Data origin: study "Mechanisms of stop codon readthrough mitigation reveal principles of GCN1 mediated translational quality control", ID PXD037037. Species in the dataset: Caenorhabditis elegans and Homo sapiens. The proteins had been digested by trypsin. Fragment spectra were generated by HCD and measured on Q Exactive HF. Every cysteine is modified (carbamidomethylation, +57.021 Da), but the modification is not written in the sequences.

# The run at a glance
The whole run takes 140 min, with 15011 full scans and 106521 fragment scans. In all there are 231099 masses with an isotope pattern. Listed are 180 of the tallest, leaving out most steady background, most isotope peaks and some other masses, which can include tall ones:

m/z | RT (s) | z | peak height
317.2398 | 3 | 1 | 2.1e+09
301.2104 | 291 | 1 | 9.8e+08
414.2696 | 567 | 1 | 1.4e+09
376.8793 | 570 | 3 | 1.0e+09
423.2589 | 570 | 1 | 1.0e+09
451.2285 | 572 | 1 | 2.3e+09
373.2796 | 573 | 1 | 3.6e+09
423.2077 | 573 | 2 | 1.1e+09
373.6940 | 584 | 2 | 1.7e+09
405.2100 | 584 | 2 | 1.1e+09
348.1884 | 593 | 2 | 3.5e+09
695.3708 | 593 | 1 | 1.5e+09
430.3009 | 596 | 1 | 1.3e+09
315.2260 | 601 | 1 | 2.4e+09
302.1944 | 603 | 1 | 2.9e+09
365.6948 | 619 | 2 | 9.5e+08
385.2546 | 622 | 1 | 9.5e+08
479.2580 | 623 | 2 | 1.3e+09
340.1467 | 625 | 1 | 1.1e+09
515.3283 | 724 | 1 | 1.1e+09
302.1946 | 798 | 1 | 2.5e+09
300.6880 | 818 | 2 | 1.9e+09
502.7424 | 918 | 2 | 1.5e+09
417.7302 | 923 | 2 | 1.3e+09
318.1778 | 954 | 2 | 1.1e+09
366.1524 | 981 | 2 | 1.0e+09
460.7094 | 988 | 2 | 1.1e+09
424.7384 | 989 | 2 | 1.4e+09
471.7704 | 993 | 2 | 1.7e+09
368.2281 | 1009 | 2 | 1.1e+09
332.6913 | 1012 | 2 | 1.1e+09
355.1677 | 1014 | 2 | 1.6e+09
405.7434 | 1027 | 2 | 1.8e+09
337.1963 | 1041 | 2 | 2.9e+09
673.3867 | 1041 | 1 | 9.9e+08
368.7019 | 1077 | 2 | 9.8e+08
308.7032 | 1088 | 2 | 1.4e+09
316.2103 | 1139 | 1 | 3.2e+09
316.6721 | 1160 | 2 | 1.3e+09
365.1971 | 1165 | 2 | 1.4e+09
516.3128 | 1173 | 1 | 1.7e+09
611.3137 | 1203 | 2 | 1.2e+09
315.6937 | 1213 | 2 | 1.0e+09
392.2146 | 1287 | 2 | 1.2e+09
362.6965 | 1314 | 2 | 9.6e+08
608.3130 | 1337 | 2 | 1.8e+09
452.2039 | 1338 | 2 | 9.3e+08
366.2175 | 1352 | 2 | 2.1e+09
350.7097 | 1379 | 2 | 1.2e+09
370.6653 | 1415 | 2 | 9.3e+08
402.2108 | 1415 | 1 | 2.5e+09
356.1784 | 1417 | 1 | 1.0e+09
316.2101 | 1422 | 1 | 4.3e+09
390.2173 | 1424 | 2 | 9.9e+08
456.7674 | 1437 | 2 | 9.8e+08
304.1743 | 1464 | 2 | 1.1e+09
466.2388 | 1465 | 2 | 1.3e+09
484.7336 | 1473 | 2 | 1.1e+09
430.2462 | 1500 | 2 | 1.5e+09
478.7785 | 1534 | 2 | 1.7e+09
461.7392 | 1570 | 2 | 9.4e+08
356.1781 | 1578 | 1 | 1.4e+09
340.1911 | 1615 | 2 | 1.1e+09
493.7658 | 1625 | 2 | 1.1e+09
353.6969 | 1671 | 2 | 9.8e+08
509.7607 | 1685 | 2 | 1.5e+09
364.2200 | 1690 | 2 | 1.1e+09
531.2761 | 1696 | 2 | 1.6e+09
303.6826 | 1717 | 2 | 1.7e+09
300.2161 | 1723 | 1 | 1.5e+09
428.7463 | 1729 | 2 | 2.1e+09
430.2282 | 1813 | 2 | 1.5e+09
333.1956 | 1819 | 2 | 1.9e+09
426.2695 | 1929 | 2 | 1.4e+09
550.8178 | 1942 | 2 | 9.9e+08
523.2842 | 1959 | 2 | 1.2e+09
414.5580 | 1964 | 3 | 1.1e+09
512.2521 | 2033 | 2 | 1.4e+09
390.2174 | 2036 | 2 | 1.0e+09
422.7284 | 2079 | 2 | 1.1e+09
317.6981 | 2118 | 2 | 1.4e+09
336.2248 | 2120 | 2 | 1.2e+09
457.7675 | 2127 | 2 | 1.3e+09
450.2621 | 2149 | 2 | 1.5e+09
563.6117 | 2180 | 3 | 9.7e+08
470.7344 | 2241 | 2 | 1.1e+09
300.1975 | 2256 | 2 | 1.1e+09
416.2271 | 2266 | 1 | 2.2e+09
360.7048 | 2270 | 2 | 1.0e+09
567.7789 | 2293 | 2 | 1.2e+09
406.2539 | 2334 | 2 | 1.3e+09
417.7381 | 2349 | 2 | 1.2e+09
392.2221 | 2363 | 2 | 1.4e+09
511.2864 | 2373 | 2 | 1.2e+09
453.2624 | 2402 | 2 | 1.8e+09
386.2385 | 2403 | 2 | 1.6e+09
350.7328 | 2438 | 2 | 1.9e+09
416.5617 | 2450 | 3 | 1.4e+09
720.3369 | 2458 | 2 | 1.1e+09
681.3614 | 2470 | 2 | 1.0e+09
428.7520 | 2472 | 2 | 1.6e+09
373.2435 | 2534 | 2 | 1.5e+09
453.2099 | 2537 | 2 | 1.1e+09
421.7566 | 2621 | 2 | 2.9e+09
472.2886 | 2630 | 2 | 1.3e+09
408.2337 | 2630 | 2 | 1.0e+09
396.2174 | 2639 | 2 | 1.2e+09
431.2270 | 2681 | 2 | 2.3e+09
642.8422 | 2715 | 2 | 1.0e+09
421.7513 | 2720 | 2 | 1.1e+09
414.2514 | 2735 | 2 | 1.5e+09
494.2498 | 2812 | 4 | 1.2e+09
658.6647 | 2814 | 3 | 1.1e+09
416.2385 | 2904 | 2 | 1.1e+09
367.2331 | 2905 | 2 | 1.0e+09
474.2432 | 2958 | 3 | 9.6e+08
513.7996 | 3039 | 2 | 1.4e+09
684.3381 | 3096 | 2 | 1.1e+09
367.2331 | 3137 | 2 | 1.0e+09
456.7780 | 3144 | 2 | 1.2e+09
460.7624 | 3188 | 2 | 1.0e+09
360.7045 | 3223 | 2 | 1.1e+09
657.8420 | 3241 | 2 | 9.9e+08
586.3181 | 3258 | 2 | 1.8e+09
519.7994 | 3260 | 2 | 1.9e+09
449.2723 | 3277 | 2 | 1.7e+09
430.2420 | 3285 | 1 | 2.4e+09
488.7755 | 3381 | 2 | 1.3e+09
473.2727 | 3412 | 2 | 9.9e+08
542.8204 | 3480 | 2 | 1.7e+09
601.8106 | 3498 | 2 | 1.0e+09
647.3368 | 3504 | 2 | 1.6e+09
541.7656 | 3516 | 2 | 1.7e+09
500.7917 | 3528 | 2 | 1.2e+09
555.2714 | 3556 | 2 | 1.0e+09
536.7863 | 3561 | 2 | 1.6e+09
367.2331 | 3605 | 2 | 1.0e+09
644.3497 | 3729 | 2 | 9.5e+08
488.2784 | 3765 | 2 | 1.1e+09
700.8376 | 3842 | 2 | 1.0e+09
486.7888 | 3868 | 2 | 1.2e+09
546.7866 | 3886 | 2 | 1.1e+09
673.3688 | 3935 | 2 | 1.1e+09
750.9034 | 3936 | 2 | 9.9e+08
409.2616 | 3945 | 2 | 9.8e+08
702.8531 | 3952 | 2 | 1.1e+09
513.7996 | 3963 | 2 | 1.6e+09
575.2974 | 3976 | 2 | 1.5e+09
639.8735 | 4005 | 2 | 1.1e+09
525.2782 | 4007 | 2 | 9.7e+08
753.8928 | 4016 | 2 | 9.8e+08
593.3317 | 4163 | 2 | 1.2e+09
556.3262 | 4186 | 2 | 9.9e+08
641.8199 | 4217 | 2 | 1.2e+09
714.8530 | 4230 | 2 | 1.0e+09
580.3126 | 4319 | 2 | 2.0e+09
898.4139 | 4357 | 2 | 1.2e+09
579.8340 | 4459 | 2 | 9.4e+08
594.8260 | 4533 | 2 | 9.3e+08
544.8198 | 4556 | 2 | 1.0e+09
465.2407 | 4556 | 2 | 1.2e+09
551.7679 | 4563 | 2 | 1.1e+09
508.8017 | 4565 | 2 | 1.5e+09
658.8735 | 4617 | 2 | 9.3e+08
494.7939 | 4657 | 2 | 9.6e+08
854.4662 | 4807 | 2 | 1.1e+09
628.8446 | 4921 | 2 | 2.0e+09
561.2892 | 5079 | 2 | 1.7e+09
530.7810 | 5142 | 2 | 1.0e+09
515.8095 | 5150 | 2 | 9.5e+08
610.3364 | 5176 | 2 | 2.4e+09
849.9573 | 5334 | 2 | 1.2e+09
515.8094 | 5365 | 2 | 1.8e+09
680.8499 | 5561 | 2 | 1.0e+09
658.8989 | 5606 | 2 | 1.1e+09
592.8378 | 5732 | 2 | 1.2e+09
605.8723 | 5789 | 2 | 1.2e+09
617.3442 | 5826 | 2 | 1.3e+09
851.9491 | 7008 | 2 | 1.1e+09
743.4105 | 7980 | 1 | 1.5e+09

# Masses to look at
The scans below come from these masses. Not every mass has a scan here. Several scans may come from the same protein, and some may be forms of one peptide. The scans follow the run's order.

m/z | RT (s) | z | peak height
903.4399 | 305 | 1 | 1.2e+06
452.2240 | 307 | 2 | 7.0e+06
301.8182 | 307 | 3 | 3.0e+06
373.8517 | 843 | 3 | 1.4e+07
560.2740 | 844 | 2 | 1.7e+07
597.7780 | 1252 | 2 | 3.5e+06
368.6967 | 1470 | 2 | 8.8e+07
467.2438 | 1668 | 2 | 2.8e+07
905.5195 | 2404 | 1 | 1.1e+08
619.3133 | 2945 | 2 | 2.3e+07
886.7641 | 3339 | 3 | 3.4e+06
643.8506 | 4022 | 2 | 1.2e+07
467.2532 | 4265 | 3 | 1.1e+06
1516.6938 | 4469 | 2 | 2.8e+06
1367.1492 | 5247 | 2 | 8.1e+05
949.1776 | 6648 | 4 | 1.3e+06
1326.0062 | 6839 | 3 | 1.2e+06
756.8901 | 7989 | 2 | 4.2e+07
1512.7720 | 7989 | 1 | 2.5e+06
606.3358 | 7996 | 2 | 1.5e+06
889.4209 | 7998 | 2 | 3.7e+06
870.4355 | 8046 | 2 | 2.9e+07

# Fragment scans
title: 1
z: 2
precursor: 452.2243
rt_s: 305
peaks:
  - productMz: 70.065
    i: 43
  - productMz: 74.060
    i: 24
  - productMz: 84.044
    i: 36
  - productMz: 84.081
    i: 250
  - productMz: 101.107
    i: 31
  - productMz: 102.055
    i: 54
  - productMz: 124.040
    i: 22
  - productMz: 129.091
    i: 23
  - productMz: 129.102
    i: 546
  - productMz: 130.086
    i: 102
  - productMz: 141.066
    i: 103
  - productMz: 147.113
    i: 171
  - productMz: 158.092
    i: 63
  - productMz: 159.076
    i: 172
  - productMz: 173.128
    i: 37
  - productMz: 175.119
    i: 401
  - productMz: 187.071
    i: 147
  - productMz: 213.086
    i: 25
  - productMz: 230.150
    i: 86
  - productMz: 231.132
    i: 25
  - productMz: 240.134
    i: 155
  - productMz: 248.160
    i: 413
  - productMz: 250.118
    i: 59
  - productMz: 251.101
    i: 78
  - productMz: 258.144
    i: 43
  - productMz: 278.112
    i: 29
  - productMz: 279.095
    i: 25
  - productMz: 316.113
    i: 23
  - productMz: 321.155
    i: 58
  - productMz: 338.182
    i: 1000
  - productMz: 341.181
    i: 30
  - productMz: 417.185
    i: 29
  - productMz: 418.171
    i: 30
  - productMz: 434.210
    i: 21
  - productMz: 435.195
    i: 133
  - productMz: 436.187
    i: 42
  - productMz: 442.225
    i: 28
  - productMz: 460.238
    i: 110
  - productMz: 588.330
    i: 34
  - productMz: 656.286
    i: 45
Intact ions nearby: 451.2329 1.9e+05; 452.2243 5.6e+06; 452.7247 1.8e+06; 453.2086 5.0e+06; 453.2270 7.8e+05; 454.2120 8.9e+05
Fragment assignments:
m/z 147.113: y1 +K
m/z 248.160: y2 +T
m/z 460.238: y4 +PD
m/z 588.330: y5 +K
m/z 187.071: b2 +GE
m/z 316.113: b3 +E
m/z 656.286: b6 +KPD
m/z 129.102: y1-H2O
m/z 130.086: y1-NH3
m/z 230.150: y2-H2O
m/z 231.132: y2-NH3
m/z 442.225: y4-H2O
m/z 159.076: a2
m/z 341.181: KPD internal
m/z 70.065: immonium P
m/z 74.060: immonium T
m/z 84.044: immonium E-H2O
m/z 84.081: immonium K-NH3
m/z 101.107: immonium K
m/z 102.055: immonium E
Candidate sequences:
  GEEKPDTK (almost certain, 99%)
From: Protein CASC3 (CASC3, O15234, Homo sapiens)

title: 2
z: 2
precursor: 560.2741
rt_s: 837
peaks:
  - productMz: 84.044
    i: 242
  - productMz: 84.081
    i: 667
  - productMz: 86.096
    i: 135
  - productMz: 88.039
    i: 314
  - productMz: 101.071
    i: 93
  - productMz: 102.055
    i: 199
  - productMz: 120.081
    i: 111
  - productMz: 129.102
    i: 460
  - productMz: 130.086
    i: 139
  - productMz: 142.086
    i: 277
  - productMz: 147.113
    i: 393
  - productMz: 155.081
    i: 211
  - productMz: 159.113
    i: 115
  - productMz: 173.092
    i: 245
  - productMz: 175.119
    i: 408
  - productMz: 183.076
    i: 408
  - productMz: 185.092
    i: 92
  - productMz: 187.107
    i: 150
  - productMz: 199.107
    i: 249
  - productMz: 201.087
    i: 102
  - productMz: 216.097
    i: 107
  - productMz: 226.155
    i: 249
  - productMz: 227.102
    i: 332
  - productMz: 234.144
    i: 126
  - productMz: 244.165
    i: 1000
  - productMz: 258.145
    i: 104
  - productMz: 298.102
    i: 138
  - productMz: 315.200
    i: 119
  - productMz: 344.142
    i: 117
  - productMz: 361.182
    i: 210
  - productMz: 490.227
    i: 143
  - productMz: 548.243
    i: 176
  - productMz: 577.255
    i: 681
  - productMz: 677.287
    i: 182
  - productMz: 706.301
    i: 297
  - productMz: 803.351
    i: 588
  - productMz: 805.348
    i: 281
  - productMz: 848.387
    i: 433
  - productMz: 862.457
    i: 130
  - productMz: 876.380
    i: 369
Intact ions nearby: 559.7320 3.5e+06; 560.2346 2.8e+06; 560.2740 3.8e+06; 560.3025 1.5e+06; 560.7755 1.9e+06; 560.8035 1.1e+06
Fragment assignments:
m/z 147.113: y1 +K
m/z 244.165: y2 +P
m/z 315.200: y3 +A
m/z 548.243: b4
m/z 677.287: b5 +E
m/z 805.348: b6 +Q
m/z 876.380: b7 +A
m/z 129.102: y1-H2O
m/z 130.086: y1-NH3
m/z 226.155: y2-H2O
m/z 848.387: a7
m/z 84.044: immonium E-H2O
m/z 84.081: immonium K-NH3
m/z 88.039: immonium D
m/z 101.071: immonium Q
m/z 102.055: immonium E
m/z 120.081: immonium F
Candidate sequences:
  FREDEQAPK (almost certain, 99%)
From: Protein CASC3 (CASC3, O15234, Homo sapiens)
Looks chimeric with: EADPESEADR, 2+, precursor 559.73. Ions: y1 175.119, b2 201.087, y3 361.182, y4 490.227, y5 577.255, y6 706.301, y7 803.351

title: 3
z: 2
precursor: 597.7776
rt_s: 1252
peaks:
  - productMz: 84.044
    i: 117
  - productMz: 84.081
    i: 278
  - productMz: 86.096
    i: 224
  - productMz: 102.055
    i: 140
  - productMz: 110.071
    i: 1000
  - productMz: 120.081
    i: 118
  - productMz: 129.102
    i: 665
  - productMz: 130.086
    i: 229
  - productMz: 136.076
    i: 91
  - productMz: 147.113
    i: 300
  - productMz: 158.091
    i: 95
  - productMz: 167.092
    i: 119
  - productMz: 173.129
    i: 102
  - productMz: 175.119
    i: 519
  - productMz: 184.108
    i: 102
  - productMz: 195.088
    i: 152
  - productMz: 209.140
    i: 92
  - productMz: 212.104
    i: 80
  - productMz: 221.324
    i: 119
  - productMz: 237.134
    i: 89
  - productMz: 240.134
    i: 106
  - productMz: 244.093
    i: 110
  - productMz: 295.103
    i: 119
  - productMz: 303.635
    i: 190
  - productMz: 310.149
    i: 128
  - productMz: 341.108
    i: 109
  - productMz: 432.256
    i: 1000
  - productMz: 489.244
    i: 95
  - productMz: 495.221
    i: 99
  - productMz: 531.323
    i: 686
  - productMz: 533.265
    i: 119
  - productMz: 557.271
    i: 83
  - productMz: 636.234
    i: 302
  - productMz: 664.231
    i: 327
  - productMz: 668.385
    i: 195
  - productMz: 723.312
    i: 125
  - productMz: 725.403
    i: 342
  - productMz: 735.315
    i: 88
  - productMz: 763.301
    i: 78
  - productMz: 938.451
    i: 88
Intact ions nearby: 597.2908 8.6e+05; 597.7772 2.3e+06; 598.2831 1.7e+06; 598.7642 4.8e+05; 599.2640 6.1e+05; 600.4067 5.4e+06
Fragment assignments:
m/z 175.119: y1 +R
m/z 432.256: y4 +GTV
m/z 531.323: y5 +V
m/z 668.385: y6 +H
m/z 725.403: y7 +G
m/z 341.108: b4
m/z 664.231: b7 +EGH
m/z 763.301: b8 +V
m/z 158.091: y1-NH3
m/z 84.044: a1
m/z 636.234: a7
m/z 167.092: GH-CO internal
m/z 195.088: GH internal
m/z 209.140: HV-CO internal
m/z 237.134: HV internal
m/z 244.093: GGE internal
m/z 102.055: immonium E
m/z 110.071: immonium H
Candidate sequences:
  [Gln->pyro-Glu]-QDGGEGHVGTVR (almost certain, 99%)
From: E3 ubiquitin-protein ligase MIB1 (MIB1, Q86YT6, Homo sapiens)

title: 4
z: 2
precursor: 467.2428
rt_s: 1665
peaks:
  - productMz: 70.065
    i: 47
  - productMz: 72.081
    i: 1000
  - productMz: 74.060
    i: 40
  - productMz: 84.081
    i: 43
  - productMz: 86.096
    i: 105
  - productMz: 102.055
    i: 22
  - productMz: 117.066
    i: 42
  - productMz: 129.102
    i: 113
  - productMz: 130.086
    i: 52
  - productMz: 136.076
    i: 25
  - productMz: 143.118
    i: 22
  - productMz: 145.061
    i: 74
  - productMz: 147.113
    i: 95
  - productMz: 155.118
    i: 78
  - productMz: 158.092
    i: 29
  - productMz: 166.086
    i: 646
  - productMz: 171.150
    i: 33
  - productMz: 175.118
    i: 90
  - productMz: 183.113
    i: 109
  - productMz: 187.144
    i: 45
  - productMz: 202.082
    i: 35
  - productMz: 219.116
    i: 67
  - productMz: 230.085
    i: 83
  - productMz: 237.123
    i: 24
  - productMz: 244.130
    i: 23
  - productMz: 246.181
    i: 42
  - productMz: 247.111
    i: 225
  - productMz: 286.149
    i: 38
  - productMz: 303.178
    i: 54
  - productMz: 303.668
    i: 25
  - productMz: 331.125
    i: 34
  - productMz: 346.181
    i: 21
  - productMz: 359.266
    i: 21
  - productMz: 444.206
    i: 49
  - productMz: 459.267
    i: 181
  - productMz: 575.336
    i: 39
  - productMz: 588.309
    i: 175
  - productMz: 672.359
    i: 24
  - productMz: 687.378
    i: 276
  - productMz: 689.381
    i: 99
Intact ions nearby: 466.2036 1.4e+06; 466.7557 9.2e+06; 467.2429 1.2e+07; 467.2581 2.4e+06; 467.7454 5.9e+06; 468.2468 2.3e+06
Fragment assignments:
m/z 175.118: y1 +R
m/z 303.178: y3 +GA
m/z 459.267: y5 +GV
m/z 588.309: y6 +E
m/z 687.378: y7 +V
m/z 247.111: b2 +VM[Oxidation]
m/z 346.181: b3 +V
m/z 158.092: y1-NH3
m/z 286.149: y3-NH3
m/z 183.113: b2-CH4SO
m/z 219.116: a2
m/z 72.081: immonium V
m/z 102.055: immonium E
Candidate sequences:
  VM[Oxidation]VEGVGAR (almost certain, 99%)
From: E3 ubiquitin-protein ligase MIB1 (MIB1, Q86YT6, Homo sapiens)

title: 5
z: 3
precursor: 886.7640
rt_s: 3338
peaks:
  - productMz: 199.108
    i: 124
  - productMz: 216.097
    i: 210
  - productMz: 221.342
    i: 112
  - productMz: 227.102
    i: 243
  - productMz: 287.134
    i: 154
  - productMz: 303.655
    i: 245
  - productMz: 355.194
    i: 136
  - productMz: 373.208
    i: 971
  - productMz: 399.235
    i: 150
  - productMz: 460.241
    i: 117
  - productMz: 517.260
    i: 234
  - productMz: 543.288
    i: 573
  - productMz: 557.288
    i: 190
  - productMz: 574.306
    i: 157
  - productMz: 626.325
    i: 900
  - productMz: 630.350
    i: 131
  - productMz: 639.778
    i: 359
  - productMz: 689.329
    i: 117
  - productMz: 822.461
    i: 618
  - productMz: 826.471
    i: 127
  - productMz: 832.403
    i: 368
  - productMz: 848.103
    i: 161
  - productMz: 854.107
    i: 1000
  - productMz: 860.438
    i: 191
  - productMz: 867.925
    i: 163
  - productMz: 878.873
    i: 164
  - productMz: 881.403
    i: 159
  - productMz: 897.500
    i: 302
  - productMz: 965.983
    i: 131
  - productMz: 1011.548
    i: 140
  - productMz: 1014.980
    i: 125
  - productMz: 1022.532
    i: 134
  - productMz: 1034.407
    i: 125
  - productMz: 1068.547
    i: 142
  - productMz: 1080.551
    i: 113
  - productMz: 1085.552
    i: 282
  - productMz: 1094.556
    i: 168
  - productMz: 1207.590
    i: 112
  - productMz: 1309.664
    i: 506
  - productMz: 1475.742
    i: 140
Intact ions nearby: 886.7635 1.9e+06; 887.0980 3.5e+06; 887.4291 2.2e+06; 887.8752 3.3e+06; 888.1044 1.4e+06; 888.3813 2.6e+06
Fragment assignments:
m/z 373.208: y3 +PEK
m/z 460.241: y4 +S
m/z 517.260: y5 +G
m/z 630.350: y6 +L
m/z 826.471: y8 +PV
m/z 897.500: y9 +A
m/z 1309.664: y13
m/z 399.235: b3 +RLE
m/z 1085.552: b9
m/z 543.288: b9^2
m/z 881.403: b15^2
m/z 1014.980: b18^2 +APV
m/z 355.194: y3-H2O
m/z 1475.742: y15-H3PO4
m/z 1068.547: b9-NH3
m/z 626.325: b11-H3PO4^2
m/z 832.403: b15-H3PO4^2
m/z 867.925: b16-H3PO4^2
m/z 965.983: b18-H3PO4^2
m/z 1022.532: b19-H3PO4^2
m/z 1094.556: b21-H3PO4^2
m/z 1207.590: b23-H3PO4^2
m/z 854.107: prec-H3PO4^3
m/z 199.108: PE-CO internal
m/z 227.102: PE internal
Candidate sequences:
  RLEQTSVRDPS[Phospho]PEADAPVLGSPEK (highly likely, 90%)
From: Protein CASC3 (CASC3, O15234, Homo sapiens)

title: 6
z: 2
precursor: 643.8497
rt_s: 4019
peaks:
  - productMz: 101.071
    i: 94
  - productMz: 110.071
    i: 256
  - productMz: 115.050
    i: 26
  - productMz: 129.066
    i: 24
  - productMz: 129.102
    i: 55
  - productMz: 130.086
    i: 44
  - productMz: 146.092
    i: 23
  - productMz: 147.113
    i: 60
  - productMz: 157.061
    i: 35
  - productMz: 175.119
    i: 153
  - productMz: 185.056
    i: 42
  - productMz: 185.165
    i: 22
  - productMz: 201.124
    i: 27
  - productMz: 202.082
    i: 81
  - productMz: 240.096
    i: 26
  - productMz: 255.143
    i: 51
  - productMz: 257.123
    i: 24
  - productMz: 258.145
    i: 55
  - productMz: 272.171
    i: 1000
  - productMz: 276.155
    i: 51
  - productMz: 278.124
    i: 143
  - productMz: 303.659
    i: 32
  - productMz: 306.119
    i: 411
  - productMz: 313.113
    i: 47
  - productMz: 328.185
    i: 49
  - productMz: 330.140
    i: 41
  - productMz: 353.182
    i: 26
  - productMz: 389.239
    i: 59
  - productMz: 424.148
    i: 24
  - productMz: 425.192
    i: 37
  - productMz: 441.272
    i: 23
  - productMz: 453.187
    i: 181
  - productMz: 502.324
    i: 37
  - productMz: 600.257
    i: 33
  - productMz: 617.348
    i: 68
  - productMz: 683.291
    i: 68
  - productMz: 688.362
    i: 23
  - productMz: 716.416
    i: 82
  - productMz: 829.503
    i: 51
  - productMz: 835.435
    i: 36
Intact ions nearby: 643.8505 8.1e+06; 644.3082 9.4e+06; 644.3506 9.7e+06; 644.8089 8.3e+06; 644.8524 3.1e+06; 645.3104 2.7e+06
Fragment assignments:
m/z 147.113: y1 +K
m/z 276.155: y2 +E
m/z 389.239: y3 +I
m/z 502.324: y4 +I
m/z 617.348: y5 +D
m/z 716.416: y6 +V
m/z 829.503: y7 +L
m/z 202.082: b2 +SN
m/z 330.140: b3 +Q
m/z 129.102: y1-H2O
m/z 130.086: y1-NH3
m/z 258.145: y2-H2O
m/z 185.056: b2-NH3
m/z 313.113: b3-NH3
m/z 101.071: immonium Q
Candidate sequences:
  SNQQLVDIIEK (almost certain, 99%)
From: Proteasome activator complex subunit 3 (PSME3, P61289, Homo sapiens)

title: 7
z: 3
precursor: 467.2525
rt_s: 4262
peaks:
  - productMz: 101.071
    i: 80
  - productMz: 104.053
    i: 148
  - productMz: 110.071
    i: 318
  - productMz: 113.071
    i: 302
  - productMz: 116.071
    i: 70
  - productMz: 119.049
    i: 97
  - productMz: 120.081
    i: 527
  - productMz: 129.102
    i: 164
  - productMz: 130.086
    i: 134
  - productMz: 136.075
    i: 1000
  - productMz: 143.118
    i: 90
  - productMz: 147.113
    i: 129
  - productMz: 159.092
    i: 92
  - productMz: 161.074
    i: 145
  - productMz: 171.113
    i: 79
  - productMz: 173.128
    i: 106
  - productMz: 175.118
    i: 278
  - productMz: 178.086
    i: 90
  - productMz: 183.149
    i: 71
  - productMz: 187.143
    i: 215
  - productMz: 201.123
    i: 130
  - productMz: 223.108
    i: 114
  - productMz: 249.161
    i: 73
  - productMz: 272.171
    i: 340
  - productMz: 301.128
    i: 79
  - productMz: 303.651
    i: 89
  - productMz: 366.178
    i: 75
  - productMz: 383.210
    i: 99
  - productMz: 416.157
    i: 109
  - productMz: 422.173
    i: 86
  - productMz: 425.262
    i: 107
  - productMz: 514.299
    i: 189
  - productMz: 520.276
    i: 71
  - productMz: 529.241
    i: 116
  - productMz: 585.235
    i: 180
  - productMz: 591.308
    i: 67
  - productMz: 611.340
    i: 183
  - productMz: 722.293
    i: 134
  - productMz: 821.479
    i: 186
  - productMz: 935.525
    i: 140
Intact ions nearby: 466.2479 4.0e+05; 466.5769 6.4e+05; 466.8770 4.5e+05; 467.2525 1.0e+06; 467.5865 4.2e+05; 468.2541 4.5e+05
Fragment assignments:
m/z 175.118: y1 +R
m/z 425.262: y3 +HI
m/z 611.340: y4 +W
m/z 821.479: y6 +PL
m/z 935.525: y7 +N
m/z 223.108: a2
m/z 110.071: immonium H
m/z 136.075: immonium Y
m/z 159.092: immonium W
Candidate sequences:
  YSTINPLWHIR (almost certain, 98%)
From: Glycosyltransferase 8 domain-containing protein 2 (GLT8D2, Q9H1C3, Homo sapiens)

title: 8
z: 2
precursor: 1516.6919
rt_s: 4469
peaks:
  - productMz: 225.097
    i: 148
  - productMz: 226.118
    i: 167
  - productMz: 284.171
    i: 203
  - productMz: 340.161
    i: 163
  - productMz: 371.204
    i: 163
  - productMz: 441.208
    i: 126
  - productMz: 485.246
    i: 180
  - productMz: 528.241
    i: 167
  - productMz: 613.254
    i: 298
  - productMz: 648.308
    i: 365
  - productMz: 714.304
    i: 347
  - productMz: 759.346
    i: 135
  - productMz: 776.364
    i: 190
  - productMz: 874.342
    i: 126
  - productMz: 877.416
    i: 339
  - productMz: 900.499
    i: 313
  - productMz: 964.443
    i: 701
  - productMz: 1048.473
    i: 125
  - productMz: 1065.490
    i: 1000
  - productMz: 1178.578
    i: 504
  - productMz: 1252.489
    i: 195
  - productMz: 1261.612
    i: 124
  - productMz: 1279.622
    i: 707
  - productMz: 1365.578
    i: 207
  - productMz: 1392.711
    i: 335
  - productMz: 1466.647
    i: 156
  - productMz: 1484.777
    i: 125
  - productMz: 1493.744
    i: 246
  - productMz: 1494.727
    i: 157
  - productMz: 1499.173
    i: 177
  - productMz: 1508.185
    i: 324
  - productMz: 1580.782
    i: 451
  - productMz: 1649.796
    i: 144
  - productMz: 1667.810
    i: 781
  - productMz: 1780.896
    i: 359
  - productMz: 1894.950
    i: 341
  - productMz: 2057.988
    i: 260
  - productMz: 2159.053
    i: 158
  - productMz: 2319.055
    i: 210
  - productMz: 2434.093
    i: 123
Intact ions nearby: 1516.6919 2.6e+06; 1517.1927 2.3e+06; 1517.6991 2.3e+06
Fragment assignments:
m/z 284.171: y2 +HK
m/z 371.204: y3 +S
m/z 485.246: y4 +N
m/z 648.308: y5 +Y
m/z 776.364: y6 +Q
m/z 877.416: y7 +T
m/z 964.443: y8 +S
m/z 1065.490: y9 +T
m/z 1178.578: y10 +L
m/z 1279.622: y11 +T
m/z 1392.711: y12 +L
m/z 1493.744: y13 +T
m/z 1580.782: y14 +S
m/z 1667.810: y15 +S
m/z 1780.896: y16 +L
m/z 1894.950: y17 +N
m/z 2057.988: y18 +Y
m/z 2159.053: y19 +T
m/z 2319.055: y20 +C
m/z 2434.093: y21 +D
m/z 441.208: b4
m/z 528.241: b5 +S
m/z 714.304: b7 +AD
m/z 874.342: b8 +C
m/z 1252.489: b11 +TYN
m/z 1365.578: b12 +L
m/z 759.346: y6-NH3
m/z 1048.473: y9-NH3
m/z 1261.612: y11-H2O
m/z 1649.796: y15-H2O
m/z 1508.185: prec-NH3^2
m/z 225.097: SH internal
m/z 226.118: PQ internal
m/z 340.161: PQN internal
m/z 613.254: PQNSAD internal
Candidate sequences:
  TPQNSADCTYNLSSTLTLTSTQYNSHK (almost certain, 99%)

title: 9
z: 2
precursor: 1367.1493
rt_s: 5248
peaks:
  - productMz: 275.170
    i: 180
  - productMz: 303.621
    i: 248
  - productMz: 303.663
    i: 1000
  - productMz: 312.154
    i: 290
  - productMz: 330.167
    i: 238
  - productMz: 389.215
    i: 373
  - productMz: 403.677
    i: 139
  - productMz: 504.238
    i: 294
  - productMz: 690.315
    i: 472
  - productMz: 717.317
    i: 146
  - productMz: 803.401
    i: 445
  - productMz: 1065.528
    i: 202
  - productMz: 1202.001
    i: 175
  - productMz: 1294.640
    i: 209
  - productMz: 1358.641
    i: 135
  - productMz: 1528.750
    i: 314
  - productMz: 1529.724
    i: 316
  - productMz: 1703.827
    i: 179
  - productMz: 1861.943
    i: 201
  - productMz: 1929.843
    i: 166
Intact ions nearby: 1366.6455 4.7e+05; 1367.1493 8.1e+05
Fragment assignments:
m/z 275.170: y3 +GAK
m/z 389.215: y4 +N
m/z 504.238: y5 +D
m/z 690.315: y6 +W
m/z 803.401: y7 +L
m/z 1065.528: y9 +YV
m/z 1294.640: y12 +SAA
m/z 1528.750: y14 +PH
m/z 330.167: b3 +VTE
m/z 312.154: b3-H2O
Candidate sequences:
  VTEIQDWSASSPHSAAYVLWDNGAK as its M+1 isotope (highly likely, 90%)
From: E3 ubiquitin-protein ligase MIB1 (MIB1, Q86YT6, Homo sapiens)

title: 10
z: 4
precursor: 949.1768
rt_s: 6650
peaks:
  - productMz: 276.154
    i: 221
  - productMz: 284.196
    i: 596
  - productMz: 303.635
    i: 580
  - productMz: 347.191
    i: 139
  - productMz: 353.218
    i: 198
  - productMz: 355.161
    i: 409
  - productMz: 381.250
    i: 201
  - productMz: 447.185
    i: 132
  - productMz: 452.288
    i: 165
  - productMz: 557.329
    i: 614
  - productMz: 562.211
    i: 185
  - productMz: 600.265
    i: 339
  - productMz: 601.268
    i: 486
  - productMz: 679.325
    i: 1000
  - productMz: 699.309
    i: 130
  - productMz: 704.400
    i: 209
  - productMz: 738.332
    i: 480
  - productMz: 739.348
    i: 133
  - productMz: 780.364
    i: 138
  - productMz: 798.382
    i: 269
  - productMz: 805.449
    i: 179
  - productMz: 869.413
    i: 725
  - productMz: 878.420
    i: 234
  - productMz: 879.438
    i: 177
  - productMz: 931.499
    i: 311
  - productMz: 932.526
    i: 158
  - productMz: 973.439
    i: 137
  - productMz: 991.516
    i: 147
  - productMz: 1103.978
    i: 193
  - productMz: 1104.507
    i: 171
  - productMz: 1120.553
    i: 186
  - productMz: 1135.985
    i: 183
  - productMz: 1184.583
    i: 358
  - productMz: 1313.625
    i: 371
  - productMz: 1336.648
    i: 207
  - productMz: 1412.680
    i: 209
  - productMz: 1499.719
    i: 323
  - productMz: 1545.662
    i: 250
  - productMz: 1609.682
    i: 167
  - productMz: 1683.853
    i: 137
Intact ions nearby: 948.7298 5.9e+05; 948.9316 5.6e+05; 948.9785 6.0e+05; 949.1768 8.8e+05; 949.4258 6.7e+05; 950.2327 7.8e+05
Fragment assignments:
m/z 276.154: y2 +EK
m/z 738.332: y6
m/z 1609.682: y13
m/z 699.309: b6
m/z 798.382: b7 +V
m/z 869.413: b8 +A
m/z 1336.648: b12
m/z 780.364: b7-H2O
m/z 355.161: PEQ internal
m/z 447.185: PYGE internal
m/z 562.211: PYGED internal
Candidate sequences:
  ELHGDFVAPEQLWPYGEDVPFHDDLM[Oxidation]PSYDEK as its M+2 isotope (about even, 60%)
  something unlisted (about even, 40%)
From: Protein O-mannose kinase (POMK, Q9H5K3, Homo sapiens), if the peptide is right

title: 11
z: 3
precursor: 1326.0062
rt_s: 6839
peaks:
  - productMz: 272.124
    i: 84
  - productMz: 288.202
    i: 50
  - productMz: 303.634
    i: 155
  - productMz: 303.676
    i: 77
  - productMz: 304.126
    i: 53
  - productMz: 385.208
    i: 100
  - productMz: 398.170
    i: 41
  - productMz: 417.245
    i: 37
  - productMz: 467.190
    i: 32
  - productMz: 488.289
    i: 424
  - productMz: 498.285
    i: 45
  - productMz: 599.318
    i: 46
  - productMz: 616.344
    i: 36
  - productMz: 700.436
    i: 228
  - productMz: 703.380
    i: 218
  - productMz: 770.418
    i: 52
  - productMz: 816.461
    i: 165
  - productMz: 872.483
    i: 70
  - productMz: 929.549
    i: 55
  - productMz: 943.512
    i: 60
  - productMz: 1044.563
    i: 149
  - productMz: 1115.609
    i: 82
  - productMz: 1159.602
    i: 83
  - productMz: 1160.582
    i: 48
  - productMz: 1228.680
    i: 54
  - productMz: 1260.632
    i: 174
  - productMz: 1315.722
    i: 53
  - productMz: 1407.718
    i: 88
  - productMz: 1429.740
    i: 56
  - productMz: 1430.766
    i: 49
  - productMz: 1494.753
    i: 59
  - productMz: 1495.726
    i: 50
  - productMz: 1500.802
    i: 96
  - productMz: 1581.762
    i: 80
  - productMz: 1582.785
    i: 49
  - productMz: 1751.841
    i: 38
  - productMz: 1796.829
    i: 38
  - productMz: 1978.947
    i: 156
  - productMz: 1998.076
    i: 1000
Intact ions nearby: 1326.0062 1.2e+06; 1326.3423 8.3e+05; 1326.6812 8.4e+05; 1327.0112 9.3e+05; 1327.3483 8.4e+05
Fragment assignments:
m/z 288.202: y2 +LR
m/z 872.483: y8
Candidate sequences:
  QVHDEEVAELLATLQASSQAAAEVDVTVAKPDLTSALR (less likely, 25%)
  CNTVKM[Oxidation]WVQLLIPRIEDGNNFGVSIQEETVAELR as its M+1 isotope (less likely, 20%)
  something unlisted (about even, 55%)
The fragments do not clearly separate these candidates.

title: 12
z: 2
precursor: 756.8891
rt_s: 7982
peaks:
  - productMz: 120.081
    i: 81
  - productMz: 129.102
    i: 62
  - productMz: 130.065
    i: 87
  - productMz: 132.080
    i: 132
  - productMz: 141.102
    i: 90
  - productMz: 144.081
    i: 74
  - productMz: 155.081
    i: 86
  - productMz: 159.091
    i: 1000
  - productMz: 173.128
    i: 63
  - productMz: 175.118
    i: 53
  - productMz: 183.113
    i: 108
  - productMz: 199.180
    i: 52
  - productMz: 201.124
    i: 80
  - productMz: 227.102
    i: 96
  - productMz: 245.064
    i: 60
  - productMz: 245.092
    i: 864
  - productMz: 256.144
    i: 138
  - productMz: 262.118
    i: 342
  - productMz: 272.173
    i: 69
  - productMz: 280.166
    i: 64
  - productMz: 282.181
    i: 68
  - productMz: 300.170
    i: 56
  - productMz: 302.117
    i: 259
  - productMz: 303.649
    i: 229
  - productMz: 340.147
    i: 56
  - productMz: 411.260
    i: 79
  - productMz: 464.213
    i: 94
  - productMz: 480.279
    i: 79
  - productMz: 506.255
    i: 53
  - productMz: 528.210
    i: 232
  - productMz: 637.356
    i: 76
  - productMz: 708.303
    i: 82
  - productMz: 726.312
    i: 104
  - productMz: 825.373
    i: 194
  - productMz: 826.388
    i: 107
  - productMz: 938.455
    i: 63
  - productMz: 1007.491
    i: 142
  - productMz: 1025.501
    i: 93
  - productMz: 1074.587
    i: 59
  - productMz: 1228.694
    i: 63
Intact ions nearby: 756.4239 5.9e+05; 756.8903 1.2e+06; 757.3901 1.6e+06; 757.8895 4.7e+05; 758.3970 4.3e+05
Fragment assignments:
m/z 262.118: y2 +WG
m/z 155.081: b2 +PG
m/z 302.117: b3 +M[Oxidation]
m/z 528.210: b5 +PE
m/z 726.312: b7 +PT
m/z 825.373: b8 +V
m/z 938.455: b9 +L
m/z 1025.501: b10 +S
m/z 464.213: b5-CH4SO
m/z 708.303: b7-H2O
m/z 1007.491: b10-H2O
m/z 1074.587: b11-CH4SO
m/z 173.128: TV-CO internal
m/z 183.113: TV-H2O internal
m/z 201.124: TV internal
m/z 227.102: PE internal
m/z 272.173: LW-CO internal
m/z 300.170: LW internal
m/z 411.260: PTVL internal
m/z 637.356: PEPTVL internal
m/z 159.091: immonium W
Candidate sequences:
  PGM[Oxidation]PEPTVLSLLWG (almost certain, 99%)
From: Mitochondrial import receptor subunit TOM7 homolog (TOMM7, Q9P0U1, Homo sapiens)

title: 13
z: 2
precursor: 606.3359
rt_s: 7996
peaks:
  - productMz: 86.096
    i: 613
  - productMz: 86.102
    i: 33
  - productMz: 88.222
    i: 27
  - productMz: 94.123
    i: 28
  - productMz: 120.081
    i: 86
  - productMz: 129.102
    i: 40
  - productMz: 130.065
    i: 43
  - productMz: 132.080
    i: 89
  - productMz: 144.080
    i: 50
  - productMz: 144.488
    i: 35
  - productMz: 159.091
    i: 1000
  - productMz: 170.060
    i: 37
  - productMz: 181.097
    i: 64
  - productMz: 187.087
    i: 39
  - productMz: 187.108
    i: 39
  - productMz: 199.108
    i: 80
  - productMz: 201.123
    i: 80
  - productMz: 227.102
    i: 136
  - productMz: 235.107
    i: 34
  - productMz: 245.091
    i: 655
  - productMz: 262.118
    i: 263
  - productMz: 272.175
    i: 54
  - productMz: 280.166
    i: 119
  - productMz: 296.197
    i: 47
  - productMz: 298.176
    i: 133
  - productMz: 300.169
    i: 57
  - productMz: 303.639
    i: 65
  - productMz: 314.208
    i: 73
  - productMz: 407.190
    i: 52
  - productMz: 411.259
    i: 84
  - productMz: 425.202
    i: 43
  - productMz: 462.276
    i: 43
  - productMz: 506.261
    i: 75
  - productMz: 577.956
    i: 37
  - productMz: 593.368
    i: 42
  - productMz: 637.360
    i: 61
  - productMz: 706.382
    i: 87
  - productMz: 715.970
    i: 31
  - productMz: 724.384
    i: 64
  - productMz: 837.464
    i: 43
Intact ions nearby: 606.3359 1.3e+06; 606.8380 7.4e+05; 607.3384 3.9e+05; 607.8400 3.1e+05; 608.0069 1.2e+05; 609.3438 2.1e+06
Against scan 12, the neutral mass is about 301.11 Da lighter. Shared peaks include scan 12's y2. Moved by the same mass: scan 12's b5 to 227.102 (b2 here), b7 to 425.202 (b4 here), b10 to 724.384 (b7 here).
Fragment assignments:
m/z 262.118: y2 +WG
m/z 227.102: b2 +PE
m/z 425.202: b4 +PT
m/z 724.384: b7 +VLS
m/z 837.464: b8 +L
m/z 407.190: b4-H2O
m/z 506.261: b5-H2O
m/z 199.108: a2
m/z 201.123: TV internal
m/z 272.175: LW-CO internal
m/z 280.166: PTV-H2O internal
m/z 296.197: TVL-H2O internal
m/z 298.176: PTV internal
m/z 300.169: LW internal
m/z 314.208: TVL internal
m/z 411.259: PTVL internal
m/z 86.096: immonium L/I
m/z 159.091: immonium W
Candidate sequences:
  PEPTVLSLLWG (almost certain, 99%)
From: Mitochondrial import receptor subunit TOM7 homolog (TOMM7, Q9P0U1, Homo sapiens)

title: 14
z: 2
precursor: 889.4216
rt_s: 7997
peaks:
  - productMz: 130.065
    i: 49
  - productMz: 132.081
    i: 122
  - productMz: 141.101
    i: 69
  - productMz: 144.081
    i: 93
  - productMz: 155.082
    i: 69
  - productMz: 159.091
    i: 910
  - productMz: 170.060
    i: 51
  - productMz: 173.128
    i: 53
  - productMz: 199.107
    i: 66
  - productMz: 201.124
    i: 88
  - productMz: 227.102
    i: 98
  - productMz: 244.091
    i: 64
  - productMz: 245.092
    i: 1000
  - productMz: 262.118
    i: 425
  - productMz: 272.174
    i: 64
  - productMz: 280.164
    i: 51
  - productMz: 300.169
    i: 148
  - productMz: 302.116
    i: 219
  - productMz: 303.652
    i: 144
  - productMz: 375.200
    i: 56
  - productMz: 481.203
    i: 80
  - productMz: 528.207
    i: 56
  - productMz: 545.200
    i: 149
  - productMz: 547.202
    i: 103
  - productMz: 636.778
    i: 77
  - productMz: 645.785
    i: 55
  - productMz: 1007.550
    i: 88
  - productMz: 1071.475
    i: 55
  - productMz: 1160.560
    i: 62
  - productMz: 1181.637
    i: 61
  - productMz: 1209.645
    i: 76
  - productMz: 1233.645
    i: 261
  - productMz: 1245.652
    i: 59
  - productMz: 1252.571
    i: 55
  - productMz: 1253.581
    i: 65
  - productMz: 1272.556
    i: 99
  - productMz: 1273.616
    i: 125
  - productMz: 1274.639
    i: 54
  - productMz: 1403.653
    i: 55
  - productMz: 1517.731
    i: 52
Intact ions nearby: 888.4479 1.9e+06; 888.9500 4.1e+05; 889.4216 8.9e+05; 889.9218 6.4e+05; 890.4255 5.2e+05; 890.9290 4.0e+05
Fragment assignments:
m/z 262.118: y2 +WG
m/z 375.200: y3 +L
m/z 1233.645: y11
m/z 244.091: b3 +GAD
m/z 545.200: b6 +PGM[Oxidation]
m/z 1403.653: b14
m/z 481.203: b6-CH4SO
m/z 1272.556: b13-H2O
m/z 302.116: PGM[Oxidation] internal
m/z 159.091: immonium W
Candidate sequences:
  GADPGM[Oxidation]PEPTVLSLLWG with a sodium ion in place of a proton (+21.982 Da); the site is not settled (about even, 40%)
  something unlisted (about even, 60%)
From: Mitochondrial import receptor subunit TOM7 homolog (TOMM7, Q9P0U1, Homo sapiens), if the peptide is right

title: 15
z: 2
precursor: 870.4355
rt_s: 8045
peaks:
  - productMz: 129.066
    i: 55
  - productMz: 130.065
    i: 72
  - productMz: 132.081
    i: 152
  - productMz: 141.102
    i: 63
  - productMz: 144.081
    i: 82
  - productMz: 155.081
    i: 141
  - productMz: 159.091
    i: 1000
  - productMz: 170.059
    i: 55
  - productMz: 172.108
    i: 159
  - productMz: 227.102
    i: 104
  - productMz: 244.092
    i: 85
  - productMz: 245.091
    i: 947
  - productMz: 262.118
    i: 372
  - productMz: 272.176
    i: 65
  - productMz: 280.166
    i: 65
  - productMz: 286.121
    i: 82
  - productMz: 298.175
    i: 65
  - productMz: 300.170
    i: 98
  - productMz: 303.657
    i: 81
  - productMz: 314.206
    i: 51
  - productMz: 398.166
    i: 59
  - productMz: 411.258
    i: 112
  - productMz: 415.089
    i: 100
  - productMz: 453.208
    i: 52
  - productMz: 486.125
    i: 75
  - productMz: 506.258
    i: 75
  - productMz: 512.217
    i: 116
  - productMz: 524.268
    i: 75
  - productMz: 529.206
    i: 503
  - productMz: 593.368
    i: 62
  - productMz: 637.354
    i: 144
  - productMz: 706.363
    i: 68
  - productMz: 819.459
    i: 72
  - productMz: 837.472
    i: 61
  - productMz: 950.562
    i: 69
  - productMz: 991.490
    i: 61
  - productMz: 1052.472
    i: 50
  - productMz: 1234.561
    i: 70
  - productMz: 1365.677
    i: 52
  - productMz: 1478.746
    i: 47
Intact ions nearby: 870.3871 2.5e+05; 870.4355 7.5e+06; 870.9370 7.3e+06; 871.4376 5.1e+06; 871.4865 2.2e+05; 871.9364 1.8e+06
Compared with scan 12, this peptide measures about 227.09 Da heavier. Shared peaks include that scan's y2. Shifted by that mass: that scan's b3 to 529.206 (b6 here), b8 to 1052.472 (b11 here).
Fragment assignments:
m/z 262.118: y2 +WG
m/z 129.066: b2 +GA
m/z 244.092: b3 +D
m/z 398.166: b5 +PG
m/z 529.206: b6 +M
m/z 1052.472: b11
m/z 1365.677: b14 +LSL
m/z 1478.746: b15 +L
m/z 155.081: PG internal
m/z 227.102: PE internal
m/z 272.176: LW-CO internal
m/z 280.166: PTV-H2O internal
m/z 286.121: PGM internal
m/z 298.175: PTV internal
m/z 300.170: LW internal
m/z 314.206: TVL internal
m/z 411.258: PTVL internal
m/z 512.217: PGMPE internal
m/z 524.268: PEPTV internal
m/z 637.354: PEPTVL internal
m/z 159.091: immonium W
Candidate sequences:
  GADPGMPEPTVLSLLWG (highly likely, 90%)
From: Mitochondrial import receptor subunit TOM7 homolog (TOMM7, Q9P0U1, Homo sapiens)

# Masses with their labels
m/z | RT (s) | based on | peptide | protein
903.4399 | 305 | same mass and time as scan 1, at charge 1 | GEEKPDTK | CASC3
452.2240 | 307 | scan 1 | GEEKPDTK | CASC3
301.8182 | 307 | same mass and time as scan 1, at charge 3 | GEEKPDTK | CASC3
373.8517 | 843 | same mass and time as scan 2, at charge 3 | FREDEQAPK | CASC3
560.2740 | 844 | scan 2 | FREDEQAPK | CASC3
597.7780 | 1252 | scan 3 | [Gln->pyro-Glu]-QDGGEGHVGTVR | MIB1
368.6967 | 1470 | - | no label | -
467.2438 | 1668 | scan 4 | VM[Oxidation]VEGVGAR | MIB1
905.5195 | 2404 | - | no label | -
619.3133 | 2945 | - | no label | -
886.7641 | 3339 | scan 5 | RLEQTSVRDPS[Phospho]PEADAPVLGSPEK | CASC3
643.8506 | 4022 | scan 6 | SNQQLVDIIEK | PSME3
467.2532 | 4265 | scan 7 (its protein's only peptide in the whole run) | YSTINPLWHIR | GLT8D2 (rests on one peptide)
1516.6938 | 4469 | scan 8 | TPQNSADCTYNLSSTLTLTSTQYNSHK | -
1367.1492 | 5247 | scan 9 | VTEIQDWSASSPHSAAYVLWDNGAK as its M+1 isotope | MIB1
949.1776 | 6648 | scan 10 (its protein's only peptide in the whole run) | ELHGDFVAPEQLWPYGEDVPFHDDLM[Oxidation]PSYDEK as its M+2 isotope (uncertain) | POMK, if the peptide is right (rests on one peptide)
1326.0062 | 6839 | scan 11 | QVHDEEVAELLATLQASSQAAAEVDVTVAKPDLTSALR (only a guess) | -
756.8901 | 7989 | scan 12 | PGM[Oxidation]PEPTVLSLLWG | TOMM7
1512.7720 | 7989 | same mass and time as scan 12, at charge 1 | PGM[Oxidation]PEPTVLSLLWG | TOMM7
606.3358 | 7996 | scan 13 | PEPTVLSLLWG | TOMM7
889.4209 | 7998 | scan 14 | GADPGM[Oxidation]PEPTVLSLLWG and a sodium ion in place of a proton (+21.982 Da), position not fixed by the fragments (only a guess) | TOMM7, if the peptide is right
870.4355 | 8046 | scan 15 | GADPGMPEPTVLSLLWG | TOMM7

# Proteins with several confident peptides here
- Scans 1, 2 and 5: 3 peptides of Protein CASC3 (CASC3, O15234, Homo sapiens). These scans cover residues 132-139, 223-231 and 353-376 of its 703 residues.
- Scans 3, 4 and 9: 3 peptides of E3 ubiquitin-protein ligase MIB1 (MIB1, Q86YT6, Homo sapiens). These scans cover residues 9-17, 29-40 and 178-202 of its 1006 residues.
- Scans 12, 13 and 15: 3 peptides of Mitochondrial import receptor subunit TOM7 homolog (TOMM7, Q9P0U1, Homo sapiens). These scans cover residues 39-55 of its 55 residues. Scan 14 may belong here too.